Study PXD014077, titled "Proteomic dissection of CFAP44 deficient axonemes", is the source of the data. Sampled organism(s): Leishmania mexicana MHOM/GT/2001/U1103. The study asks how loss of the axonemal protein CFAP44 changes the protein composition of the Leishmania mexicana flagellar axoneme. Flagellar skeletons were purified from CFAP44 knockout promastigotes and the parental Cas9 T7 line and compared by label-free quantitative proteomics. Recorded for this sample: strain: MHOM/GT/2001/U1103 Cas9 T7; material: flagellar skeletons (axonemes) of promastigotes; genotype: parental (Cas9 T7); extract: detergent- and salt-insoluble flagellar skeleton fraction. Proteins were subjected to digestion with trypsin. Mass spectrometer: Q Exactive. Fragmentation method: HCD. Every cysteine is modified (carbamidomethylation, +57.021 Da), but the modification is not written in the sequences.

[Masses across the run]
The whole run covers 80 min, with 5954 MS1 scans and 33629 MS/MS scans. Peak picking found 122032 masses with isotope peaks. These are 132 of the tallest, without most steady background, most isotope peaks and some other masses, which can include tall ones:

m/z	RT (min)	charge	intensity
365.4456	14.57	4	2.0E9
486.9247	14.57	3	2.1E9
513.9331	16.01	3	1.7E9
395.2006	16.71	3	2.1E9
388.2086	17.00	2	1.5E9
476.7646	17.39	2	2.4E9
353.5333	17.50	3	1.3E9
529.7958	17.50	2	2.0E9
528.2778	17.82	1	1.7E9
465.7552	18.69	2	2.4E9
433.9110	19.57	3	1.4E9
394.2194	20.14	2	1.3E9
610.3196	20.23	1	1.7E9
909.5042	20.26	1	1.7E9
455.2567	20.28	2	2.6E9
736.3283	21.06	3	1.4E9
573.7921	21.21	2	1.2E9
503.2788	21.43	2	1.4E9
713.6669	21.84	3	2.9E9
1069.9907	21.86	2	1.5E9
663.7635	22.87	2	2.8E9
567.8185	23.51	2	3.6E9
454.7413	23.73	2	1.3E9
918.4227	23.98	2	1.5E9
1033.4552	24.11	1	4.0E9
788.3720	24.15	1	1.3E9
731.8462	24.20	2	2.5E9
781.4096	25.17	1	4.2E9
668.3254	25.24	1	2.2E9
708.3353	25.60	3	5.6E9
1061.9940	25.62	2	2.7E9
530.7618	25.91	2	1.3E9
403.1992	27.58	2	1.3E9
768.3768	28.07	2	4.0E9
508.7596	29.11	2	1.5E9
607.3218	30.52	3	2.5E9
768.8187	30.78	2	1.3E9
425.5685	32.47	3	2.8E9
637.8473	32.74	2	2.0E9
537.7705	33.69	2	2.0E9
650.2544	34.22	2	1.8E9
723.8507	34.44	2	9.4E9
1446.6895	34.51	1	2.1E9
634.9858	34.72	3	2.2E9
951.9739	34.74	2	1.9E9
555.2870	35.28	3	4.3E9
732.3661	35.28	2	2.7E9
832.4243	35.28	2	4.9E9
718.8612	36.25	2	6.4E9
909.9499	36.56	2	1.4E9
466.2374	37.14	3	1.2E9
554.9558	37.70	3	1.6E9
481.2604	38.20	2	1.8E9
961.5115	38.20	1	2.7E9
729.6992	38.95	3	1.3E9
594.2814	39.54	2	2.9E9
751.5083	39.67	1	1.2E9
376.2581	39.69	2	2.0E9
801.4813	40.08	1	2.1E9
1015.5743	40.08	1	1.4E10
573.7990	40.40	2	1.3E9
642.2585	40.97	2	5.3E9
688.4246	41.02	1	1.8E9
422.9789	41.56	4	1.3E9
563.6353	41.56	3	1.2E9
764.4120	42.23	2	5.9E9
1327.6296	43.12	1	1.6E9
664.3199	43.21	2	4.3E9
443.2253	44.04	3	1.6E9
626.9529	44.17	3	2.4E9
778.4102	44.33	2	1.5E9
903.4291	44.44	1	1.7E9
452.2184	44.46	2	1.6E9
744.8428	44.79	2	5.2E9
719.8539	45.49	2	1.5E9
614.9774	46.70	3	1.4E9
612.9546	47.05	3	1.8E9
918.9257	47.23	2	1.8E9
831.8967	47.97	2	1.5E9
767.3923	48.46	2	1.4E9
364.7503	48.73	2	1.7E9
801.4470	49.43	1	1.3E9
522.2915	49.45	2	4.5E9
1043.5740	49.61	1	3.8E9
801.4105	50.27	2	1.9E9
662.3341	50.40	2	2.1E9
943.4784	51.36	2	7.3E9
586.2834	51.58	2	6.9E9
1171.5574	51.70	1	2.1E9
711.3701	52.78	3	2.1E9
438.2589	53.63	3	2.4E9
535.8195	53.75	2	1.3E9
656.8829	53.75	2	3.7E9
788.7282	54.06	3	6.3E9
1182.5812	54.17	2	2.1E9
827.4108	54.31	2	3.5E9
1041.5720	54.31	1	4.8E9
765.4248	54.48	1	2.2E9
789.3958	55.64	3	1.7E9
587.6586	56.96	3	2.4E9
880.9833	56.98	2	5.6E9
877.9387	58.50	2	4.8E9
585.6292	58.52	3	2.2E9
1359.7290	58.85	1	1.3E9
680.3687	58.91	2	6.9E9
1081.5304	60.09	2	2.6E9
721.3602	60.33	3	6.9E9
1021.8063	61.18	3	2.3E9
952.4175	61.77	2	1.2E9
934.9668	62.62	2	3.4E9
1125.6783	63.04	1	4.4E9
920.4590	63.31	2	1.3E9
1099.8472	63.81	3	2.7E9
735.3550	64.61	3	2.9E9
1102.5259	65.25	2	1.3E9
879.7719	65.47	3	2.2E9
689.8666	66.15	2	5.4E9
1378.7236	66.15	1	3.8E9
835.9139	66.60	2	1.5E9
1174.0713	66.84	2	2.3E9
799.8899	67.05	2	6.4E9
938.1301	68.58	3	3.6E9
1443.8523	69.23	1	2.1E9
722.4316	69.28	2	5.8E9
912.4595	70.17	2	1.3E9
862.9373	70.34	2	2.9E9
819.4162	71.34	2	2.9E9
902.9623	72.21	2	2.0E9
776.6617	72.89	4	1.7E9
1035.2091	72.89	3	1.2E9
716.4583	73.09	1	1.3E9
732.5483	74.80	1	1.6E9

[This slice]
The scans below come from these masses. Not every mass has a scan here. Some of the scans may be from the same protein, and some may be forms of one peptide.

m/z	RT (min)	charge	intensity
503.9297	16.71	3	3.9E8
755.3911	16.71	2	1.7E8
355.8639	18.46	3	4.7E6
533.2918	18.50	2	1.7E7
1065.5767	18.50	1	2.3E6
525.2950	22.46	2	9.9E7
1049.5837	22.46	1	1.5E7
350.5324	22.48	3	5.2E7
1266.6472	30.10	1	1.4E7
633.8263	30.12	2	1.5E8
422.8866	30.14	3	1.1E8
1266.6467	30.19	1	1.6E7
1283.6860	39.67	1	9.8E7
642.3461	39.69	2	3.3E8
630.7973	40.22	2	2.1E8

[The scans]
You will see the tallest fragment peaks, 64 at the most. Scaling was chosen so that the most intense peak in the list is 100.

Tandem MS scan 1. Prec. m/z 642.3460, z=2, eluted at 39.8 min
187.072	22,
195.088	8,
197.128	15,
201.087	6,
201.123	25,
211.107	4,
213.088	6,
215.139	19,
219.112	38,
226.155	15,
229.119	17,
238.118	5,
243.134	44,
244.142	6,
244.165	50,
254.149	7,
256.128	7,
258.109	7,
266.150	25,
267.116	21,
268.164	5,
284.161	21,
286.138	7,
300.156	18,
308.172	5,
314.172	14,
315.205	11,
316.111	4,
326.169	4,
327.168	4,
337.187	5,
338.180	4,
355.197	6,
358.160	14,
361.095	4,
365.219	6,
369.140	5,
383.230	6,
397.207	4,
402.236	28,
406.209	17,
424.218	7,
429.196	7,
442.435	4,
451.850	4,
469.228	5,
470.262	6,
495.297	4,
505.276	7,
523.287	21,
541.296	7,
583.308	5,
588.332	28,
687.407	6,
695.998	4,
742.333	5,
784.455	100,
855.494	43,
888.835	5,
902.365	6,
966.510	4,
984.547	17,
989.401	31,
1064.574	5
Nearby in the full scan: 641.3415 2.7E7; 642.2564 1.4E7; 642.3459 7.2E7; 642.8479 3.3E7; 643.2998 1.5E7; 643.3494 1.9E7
Top candidate: ADLEAPVSVSAPK (prob. 99%)
Source protein: Uncharacterized protein (LMXM_04_0050, E9AJY9)
Peaks accounted for:
y8: 784.455
y2: 244.165
y9: 855.494
y6: 588.332
y4: 402.236
int. PVS-H2O: 266.150
b2: 187.072
int. PVS: 284.161
b3: 300.156
y10: 984.547
y2-H2O: 226.155
int. DLE: 358.160
int. LEA: 314.172
y3: 315.205
int. PVSVSA: 541.296
b4: 429.196
int. SAP: 256.128
y7: 687.407
int. PVSVS: 470.262
int. APVS: 355.197
int. PVSV: 383.230
int. SAP-H2O: 238.118
int. APV: 268.164
y10-H2O: 966.510
int. EAPV: 397.207

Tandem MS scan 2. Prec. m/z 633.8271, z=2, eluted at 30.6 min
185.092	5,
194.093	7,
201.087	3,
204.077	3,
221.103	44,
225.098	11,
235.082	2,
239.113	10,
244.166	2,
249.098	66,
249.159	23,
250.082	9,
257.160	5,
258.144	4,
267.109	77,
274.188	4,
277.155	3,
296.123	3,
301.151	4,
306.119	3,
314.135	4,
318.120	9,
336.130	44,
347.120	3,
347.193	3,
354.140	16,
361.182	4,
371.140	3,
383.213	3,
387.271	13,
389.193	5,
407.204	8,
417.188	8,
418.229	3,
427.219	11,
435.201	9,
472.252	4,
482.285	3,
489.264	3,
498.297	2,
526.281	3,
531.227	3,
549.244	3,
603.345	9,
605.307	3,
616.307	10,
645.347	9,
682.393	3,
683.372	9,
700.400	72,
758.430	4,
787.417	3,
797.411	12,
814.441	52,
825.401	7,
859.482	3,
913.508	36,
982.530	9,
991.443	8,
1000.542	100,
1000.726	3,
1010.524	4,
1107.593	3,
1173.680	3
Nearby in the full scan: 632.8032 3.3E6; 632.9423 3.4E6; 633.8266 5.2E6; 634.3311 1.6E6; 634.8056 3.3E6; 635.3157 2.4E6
Top candidate: EHSVNPSELVR (prob. 99%)
Source protein: Uncharacterized protein (LMXM_04_0050, E9AJY9)
Peaks accounted for:
y9: 1000.542
b2: 267.109
y6: 700.400
b2-H2O: 249.098
y7: 814.441
b3-H2O: 336.130
y8: 913.508
b3: 354.140
y3: 387.271
y7-NH3: 797.411
int. PSEL: 427.219
int. HS: 225.098
a2: 239.113
b4-H2O: 435.201
y9-H2O: 982.530
y6-NH3: 683.372
y5: 603.345
int. PS: 185.092
y2-NH3: 257.160
int. PSE: 314.135
int. SVN: 301.151
y2: 274.188
y6-H2O: 682.393
b5-H2O: 549.244
int. PSE-H2O: 296.123

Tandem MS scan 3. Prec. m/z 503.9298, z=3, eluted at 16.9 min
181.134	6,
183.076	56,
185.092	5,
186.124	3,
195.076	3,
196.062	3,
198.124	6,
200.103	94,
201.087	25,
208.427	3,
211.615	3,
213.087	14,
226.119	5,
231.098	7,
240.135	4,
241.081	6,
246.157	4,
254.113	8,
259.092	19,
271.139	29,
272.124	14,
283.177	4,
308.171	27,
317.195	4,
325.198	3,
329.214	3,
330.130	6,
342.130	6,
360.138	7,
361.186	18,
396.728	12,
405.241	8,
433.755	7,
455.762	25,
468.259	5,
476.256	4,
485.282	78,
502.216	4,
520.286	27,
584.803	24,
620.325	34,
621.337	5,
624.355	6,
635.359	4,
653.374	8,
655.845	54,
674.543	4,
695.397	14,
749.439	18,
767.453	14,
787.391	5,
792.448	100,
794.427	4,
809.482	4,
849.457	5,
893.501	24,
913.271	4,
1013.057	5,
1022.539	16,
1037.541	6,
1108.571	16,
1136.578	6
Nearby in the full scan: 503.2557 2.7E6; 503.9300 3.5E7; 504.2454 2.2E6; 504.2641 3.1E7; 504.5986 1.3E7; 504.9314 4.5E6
Top candidate: AQAAEETPARPAAAR (prob. 99%)
Source protein: Uncharacterized protein (LMXM_04_0050, E9AJY9)
Peaks accounted for:
y8-NH3: 792.448
b2: 200.103
y5: 485.282
b2-NH3: 183.076
y13(2+): 655.845
y12(2+): 620.325
b3: 271.139
y10(2+): 520.286
int. AE: 201.087
y9(2+): 455.762
y9-NH3: 893.501
y11(2+): 584.803
int. EE: 259.092
y10-NH3: 1022.539
int. ET-H2O: 213.087
int. AAE: 272.124
y7-NH3: 695.397
y8-NH3(2+): 396.728
b3-NH3: 254.113
y8(2+): 405.241
int. ET: 231.098
int. EET: 360.138
int. AEE: 330.130
int. EET-H2O: 342.130
y6-NH3: 624.355
int. EE-H2O: 241.081
y5-NH3: 468.259
y8: 809.482
y2: 246.157
y3: 317.195
int. PAA: 240.135
int. PAR: 325.198

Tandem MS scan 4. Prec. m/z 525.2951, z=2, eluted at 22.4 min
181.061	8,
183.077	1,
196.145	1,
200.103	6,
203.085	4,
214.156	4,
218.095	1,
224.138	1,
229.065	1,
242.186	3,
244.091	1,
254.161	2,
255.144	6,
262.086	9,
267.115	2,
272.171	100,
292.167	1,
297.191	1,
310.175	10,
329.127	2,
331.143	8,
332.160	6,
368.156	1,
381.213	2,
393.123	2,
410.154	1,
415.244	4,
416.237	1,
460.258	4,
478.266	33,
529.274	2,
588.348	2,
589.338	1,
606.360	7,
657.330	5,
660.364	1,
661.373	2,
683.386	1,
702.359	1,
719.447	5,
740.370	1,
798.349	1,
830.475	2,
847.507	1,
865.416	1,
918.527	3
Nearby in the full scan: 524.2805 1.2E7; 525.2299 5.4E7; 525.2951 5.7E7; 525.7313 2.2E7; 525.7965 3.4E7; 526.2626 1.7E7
Top candidate: MAQLKPAYK (prob. 99%)
Source protein: Uncharacterized protein (LMXM_04_0050, E9AJY9)
Peaks accounted for:
y4: 478.266
y2: 310.175
b3: 331.143
y5: 606.360
int. PAY: 332.160
y6: 719.447
y4-H2O: 460.258
b2: 203.085
y3: 381.213
y7-NH3: 830.475
y7: 847.507
y2-H2O: 292.167
int. KPA: 297.191
y5-NH3: 589.338

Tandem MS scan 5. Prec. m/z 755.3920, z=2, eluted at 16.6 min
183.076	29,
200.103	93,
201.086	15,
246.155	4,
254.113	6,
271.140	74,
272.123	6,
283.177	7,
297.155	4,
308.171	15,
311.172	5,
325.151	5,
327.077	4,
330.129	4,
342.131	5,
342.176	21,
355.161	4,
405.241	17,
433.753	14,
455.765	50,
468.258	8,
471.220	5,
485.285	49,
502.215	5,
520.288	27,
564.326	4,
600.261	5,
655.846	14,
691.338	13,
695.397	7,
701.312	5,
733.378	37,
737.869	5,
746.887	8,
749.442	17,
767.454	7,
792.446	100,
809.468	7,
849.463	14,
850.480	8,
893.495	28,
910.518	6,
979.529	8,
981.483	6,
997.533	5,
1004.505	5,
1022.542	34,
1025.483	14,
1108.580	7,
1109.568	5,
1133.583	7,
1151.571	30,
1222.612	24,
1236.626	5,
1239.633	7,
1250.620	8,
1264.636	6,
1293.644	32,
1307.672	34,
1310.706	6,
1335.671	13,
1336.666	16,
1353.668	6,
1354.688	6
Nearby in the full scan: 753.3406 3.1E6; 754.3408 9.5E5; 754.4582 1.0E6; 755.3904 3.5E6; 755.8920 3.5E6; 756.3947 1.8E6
Same neutral mass as scan 3, in a different charge state and at about the same time. The peaks in common include that scan's b3, y2, y5, y8, y8(2+), y9(2+), y10(2+) and y13(2+).
Top candidate: AQAAEETPARPAAAR (prob. 99%)
Source protein: Uncharacterized protein (LMXM_04_0050, E9AJY9)
Peaks accounted for:
y8-NH3: 792.446
b2: 200.103
b3: 271.140
y9(2+): 455.765
y5: 485.285
a14: 1307.672
y10-NH3: 1022.542
y13-NH3: 1293.644
y11-NH3: 1151.571
b2-NH3: 183.076
y9-NH3: 893.495
y10(2+): 520.288
y12-NH3: 1222.612
b4: 342.176
y8(2+): 405.241
b14 isotope: 1336.666
int. AE: 201.086
y13(2+): 655.846
b10: 1025.483
b14: 1335.671
precursor-NH3(2+): 746.887
y5-NH3: 468.258
y8: 809.468
y12: 1239.633
y7-NH3: 695.397
y9: 910.518
y13: 1310.706
b3-NH3: 254.113
b13: 1264.636
int. AAE: 272.123
int. PAAA: 311.172
b5: 471.220
b6: 600.261
a13: 1236.626
b7: 701.312
b4-NH3: 325.151
int. PARPAA: 564.326
y2: 246.155
int. AEE: 330.129

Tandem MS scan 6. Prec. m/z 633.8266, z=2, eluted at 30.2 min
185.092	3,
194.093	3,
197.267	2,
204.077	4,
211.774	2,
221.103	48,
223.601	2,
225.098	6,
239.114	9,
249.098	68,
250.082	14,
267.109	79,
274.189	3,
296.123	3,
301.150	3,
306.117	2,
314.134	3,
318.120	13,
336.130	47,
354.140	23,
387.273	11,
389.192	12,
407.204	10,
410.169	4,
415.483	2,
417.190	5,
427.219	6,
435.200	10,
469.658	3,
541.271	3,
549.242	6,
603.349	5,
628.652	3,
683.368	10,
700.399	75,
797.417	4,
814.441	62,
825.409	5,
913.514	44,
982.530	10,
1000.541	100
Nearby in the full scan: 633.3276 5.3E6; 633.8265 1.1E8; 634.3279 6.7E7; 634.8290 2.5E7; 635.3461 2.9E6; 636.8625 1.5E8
The same precursor as scan 2 and at about the same time. Shared peaks include that scan's b3, y2, y3, y5, y6, y7, y8 and y9.
Top candidate: EHSVNPSELVR (prob. 99%)
Source protein: Uncharacterized protein (LMXM_04_0050, E9AJY9)
Peaks accounted for:
y9: 1000.541
b2: 267.109
y6: 700.399
b2-H2O: 249.098
y7: 814.441
b3-H2O: 336.130
y8: 913.514
b3: 354.140
y3: 387.273
b4-H2O: 435.200
y6-NH3: 683.368
y9-H2O: 982.530
a2: 239.114
b5-H2O: 549.242
int. HS: 225.098
int. PSEL: 427.219
y5: 603.349
y7-NH3: 797.417
int. PSE: 314.134
int. SVN: 301.150
int. PSE-H2O: 296.123
y2: 274.189
int. PS: 185.092

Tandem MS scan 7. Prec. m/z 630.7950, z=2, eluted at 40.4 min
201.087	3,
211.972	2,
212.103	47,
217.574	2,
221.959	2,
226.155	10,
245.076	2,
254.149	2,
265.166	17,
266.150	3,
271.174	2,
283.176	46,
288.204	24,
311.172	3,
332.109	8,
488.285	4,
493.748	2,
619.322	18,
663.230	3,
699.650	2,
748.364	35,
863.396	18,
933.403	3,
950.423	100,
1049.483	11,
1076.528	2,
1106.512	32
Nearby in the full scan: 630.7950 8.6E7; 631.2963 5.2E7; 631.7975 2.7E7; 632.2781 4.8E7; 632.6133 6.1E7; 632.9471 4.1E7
Top candidate: GPGVSDEMAELR (prob. 90%)
Source protein: Uncharacterized protein (LMXM_04_0050, E9AJY9)
Peaks accounted for:
y8: 950.423
b3: 212.103
a4: 283.176
y6: 748.364
y10: 1106.512
y2: 288.204
y5: 619.322
y7: 863.396
y9: 1049.483
int. SDE: 332.109
y4: 488.285
y8-NH3: 933.403
b4: 311.172
int. AE: 201.087
y2-NH3: 271.174
int. PGV: 254.149
int. DE: 245.076

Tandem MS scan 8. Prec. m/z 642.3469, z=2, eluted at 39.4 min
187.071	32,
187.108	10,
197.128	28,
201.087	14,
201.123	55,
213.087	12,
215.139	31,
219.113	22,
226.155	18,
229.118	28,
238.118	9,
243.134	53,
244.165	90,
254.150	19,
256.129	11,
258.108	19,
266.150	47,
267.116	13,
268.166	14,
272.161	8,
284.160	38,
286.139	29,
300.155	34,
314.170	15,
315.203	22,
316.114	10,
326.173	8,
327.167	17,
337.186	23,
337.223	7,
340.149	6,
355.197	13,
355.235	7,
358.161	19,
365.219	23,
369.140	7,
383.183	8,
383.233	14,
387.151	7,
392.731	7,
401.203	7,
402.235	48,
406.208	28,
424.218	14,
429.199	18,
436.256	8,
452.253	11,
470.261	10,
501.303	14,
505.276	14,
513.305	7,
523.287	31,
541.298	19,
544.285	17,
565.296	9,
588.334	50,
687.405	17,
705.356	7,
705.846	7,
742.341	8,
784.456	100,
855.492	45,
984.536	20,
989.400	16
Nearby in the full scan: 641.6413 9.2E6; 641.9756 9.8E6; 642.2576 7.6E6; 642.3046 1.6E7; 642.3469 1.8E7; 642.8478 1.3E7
Same precursor as scan 1 and at about the same time. The peaks in common include that scan's y2, y3, y4, y6, y7, y8, y9 and y10.
Top candidate: ADLEAPVSVSAPK (prob. 99%)
Source protein: Uncharacterized protein (LMXM_04_0050, E9AJY9)
Peaks accounted for:
y8: 784.456
y2: 244.165
y6: 588.334
y4: 402.235
int. PVS-H2O: 266.150
y9: 855.492
int. PVS: 284.160
b3: 300.155
b2: 187.071
y3: 315.203
y10: 984.536
int. DLE: 358.161
int. PVSVSA: 541.298
y2-H2O: 226.155
b4: 429.199
y7: 687.405
int. LEA: 314.170
y5: 501.303
int. APV: 268.166
int. APVS: 355.197
int. SAP: 256.129
int. PVSVS: 470.261
int. SAP-H2O: 238.118
a3: 272.161
a4: 401.203
y8(2+): 392.731
int. DLE-H2O: 340.149

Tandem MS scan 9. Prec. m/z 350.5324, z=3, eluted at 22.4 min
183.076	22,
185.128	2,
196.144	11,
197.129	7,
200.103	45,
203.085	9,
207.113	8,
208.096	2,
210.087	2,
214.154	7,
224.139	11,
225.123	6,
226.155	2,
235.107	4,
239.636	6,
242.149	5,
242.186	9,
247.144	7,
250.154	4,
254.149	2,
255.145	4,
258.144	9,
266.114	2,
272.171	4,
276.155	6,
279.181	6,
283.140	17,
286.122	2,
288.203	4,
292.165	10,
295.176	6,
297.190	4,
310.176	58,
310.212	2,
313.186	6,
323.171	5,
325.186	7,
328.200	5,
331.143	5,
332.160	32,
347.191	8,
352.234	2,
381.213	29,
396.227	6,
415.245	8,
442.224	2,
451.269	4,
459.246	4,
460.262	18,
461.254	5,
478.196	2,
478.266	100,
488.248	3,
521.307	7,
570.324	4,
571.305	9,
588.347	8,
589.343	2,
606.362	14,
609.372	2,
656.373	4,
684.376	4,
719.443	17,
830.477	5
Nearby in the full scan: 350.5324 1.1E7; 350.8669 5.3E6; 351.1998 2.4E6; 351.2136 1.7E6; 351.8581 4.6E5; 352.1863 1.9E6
Same neutral mass as scan 4, at another charge and at about the same time. Shared peaks include that scan's b2, b3, y2, y3, y4, y5 and y6.
Top candidate: MAQLKPAYK (prob. 99%)
Source protein: Uncharacterized protein (LMXM_04_0050, E9AJY9)
Peaks accounted for:
y4: 478.266
y2: 310.176
int. AQ: 200.103
int. PAY: 332.160
y3: 381.213
y6: 719.443
y5: 606.362
y2-H2O: 292.165
int. LK: 242.186
b2: 203.085
int. AY-CO: 207.113
int. QL-CO: 214.154
y4(2+): 239.636
int. AQL: 313.186
int. QL: 242.149
b3: 331.143
y7-NH3: 830.477
int. KPA: 297.190
int. AY: 235.107
int. KP: 226.155

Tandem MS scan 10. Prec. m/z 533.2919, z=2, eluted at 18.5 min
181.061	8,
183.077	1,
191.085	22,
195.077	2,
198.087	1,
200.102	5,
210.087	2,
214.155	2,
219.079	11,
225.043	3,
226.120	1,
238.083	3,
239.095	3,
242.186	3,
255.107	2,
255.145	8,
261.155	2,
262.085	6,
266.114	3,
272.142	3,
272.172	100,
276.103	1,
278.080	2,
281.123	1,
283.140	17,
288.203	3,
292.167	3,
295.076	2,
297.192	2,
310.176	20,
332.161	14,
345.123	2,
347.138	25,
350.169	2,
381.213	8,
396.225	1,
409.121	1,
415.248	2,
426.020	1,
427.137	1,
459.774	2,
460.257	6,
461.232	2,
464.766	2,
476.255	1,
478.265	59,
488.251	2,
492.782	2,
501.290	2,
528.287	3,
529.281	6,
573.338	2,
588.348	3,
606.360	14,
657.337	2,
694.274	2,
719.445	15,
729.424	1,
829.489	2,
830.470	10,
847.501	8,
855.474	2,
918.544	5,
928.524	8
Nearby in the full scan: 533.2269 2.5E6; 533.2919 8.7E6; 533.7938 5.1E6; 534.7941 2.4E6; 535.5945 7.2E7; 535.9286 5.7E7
Relative to scan 4, the neutral mass is about 15.99 Da heavier. The peaks in common include scan 4's y2, y3, y4, y5, y6 and y7. Moved by the same mass: that scan's b2 to 219.079, b3 to 347.138.
Top candidate: M(+15.99)AQLKPAYK (prob. 99%)
Source protein: Uncharacterized protein (LMXM_04_0050, E9AJY9)
Peaks accounted for:
y4: 478.265
b3: 347.138
a2: 191.085
y2: 310.176
b3-CH4SO: 283.140
y6: 719.445
int. PAY: 332.161
y5: 606.360
b2: 219.079
y7-NH3: 830.470
y3: 381.213
y7: 847.501
y4-H2O: 460.257
int. AQ: 200.102
y8: 918.544
y2-H2O: 292.167
int. LK: 242.186
precursor-CH4SO(2+): 501.290
int. KPA: 297.192
y8(2+): 459.774
b8-CH4SO: 855.474
b4-CH4SO: 396.225

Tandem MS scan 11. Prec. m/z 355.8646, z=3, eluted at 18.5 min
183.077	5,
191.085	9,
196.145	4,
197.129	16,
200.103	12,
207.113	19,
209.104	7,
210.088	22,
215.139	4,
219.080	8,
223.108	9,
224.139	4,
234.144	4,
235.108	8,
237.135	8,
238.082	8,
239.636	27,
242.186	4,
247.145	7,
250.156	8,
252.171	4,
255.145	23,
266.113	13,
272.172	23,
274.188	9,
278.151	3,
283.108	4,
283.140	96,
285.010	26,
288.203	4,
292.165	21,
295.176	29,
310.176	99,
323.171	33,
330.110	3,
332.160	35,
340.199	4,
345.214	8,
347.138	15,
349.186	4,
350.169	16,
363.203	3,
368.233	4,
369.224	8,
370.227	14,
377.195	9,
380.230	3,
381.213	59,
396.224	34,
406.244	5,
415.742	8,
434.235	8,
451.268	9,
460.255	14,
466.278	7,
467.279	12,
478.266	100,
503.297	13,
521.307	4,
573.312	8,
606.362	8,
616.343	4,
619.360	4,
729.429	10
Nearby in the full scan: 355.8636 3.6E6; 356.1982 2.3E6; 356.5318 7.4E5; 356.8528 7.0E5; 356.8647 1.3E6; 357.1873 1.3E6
The same neutral mass as scan 10, in a different charge state and at about the same time. Shared peaks include scan 10's b2, b3, y2, y3, y4 and y5.
Top candidate: M(+15.99)AQLKPAYK (prob. 99%)
Source protein: Uncharacterized protein (LMXM_04_0050, E9AJY9)
Peaks accounted for:
y4: 478.266
y2: 310.176
b3-CH4SO: 283.140
y3: 381.213
int. PAY: 332.160
b4-CH4SO: 396.224
y4(2+): 239.636
y2-H2O: 292.165
b3: 347.138
y4-H2O: 460.255
a2: 191.085
b2: 219.080
y5: 606.362
y7-NH3(2+): 415.742
y3-H2O: 363.203
b3-NH3: 330.110

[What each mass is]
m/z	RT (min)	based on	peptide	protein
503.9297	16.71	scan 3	AQAAEETPARPAAAR	Uncharacterized protein (E9AJY9)
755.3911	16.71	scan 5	AQAAEETPARPAAAR	Uncharacterized protein (E9AJY9)
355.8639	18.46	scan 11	M(+15.99)AQLKPAYK	Uncharacterized protein (E9AJY9)
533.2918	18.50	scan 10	M(+15.99)AQLKPAYK	Uncharacterized protein (E9AJY9)
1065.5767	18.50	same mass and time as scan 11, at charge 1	M(+15.99)AQLKPAYK	Uncharacterized protein (E9AJY9)
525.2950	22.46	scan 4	MAQLKPAYK	Uncharacterized protein (E9AJY9)
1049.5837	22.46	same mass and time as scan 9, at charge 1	MAQLKPAYK	Uncharacterized protein (E9AJY9)
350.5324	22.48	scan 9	MAQLKPAYK	Uncharacterized protein (E9AJY9)
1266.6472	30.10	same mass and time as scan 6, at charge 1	EHSVNPSELVR	Uncharacterized protein (E9AJY9)
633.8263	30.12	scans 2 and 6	EHSVNPSELVR	Uncharacterized protein (E9AJY9)
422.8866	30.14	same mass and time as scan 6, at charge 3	EHSVNPSELVR	Uncharacterized protein (E9AJY9)
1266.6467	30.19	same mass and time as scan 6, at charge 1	EHSVNPSELVR	Uncharacterized protein (E9AJY9)
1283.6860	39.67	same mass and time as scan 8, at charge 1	ADLEAPVSVSAPK	Uncharacterized protein (E9AJY9)
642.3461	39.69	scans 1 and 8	ADLEAPVSVSAPK	Uncharacterized protein (E9AJY9)
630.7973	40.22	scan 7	GPGVSDEMAELR	Uncharacterized protein (E9AJY9)

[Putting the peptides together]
- Scans 1, 2, 3, 4, 5, 6, 7, 8, 9, 10 and 11: 5 peptides of Uncharacterized protein (LMXM_04_0050, E9AJY9). These scans cover residues 191-201, 209-220, 232-240, 245-257 and 260-274 of its 524 residues.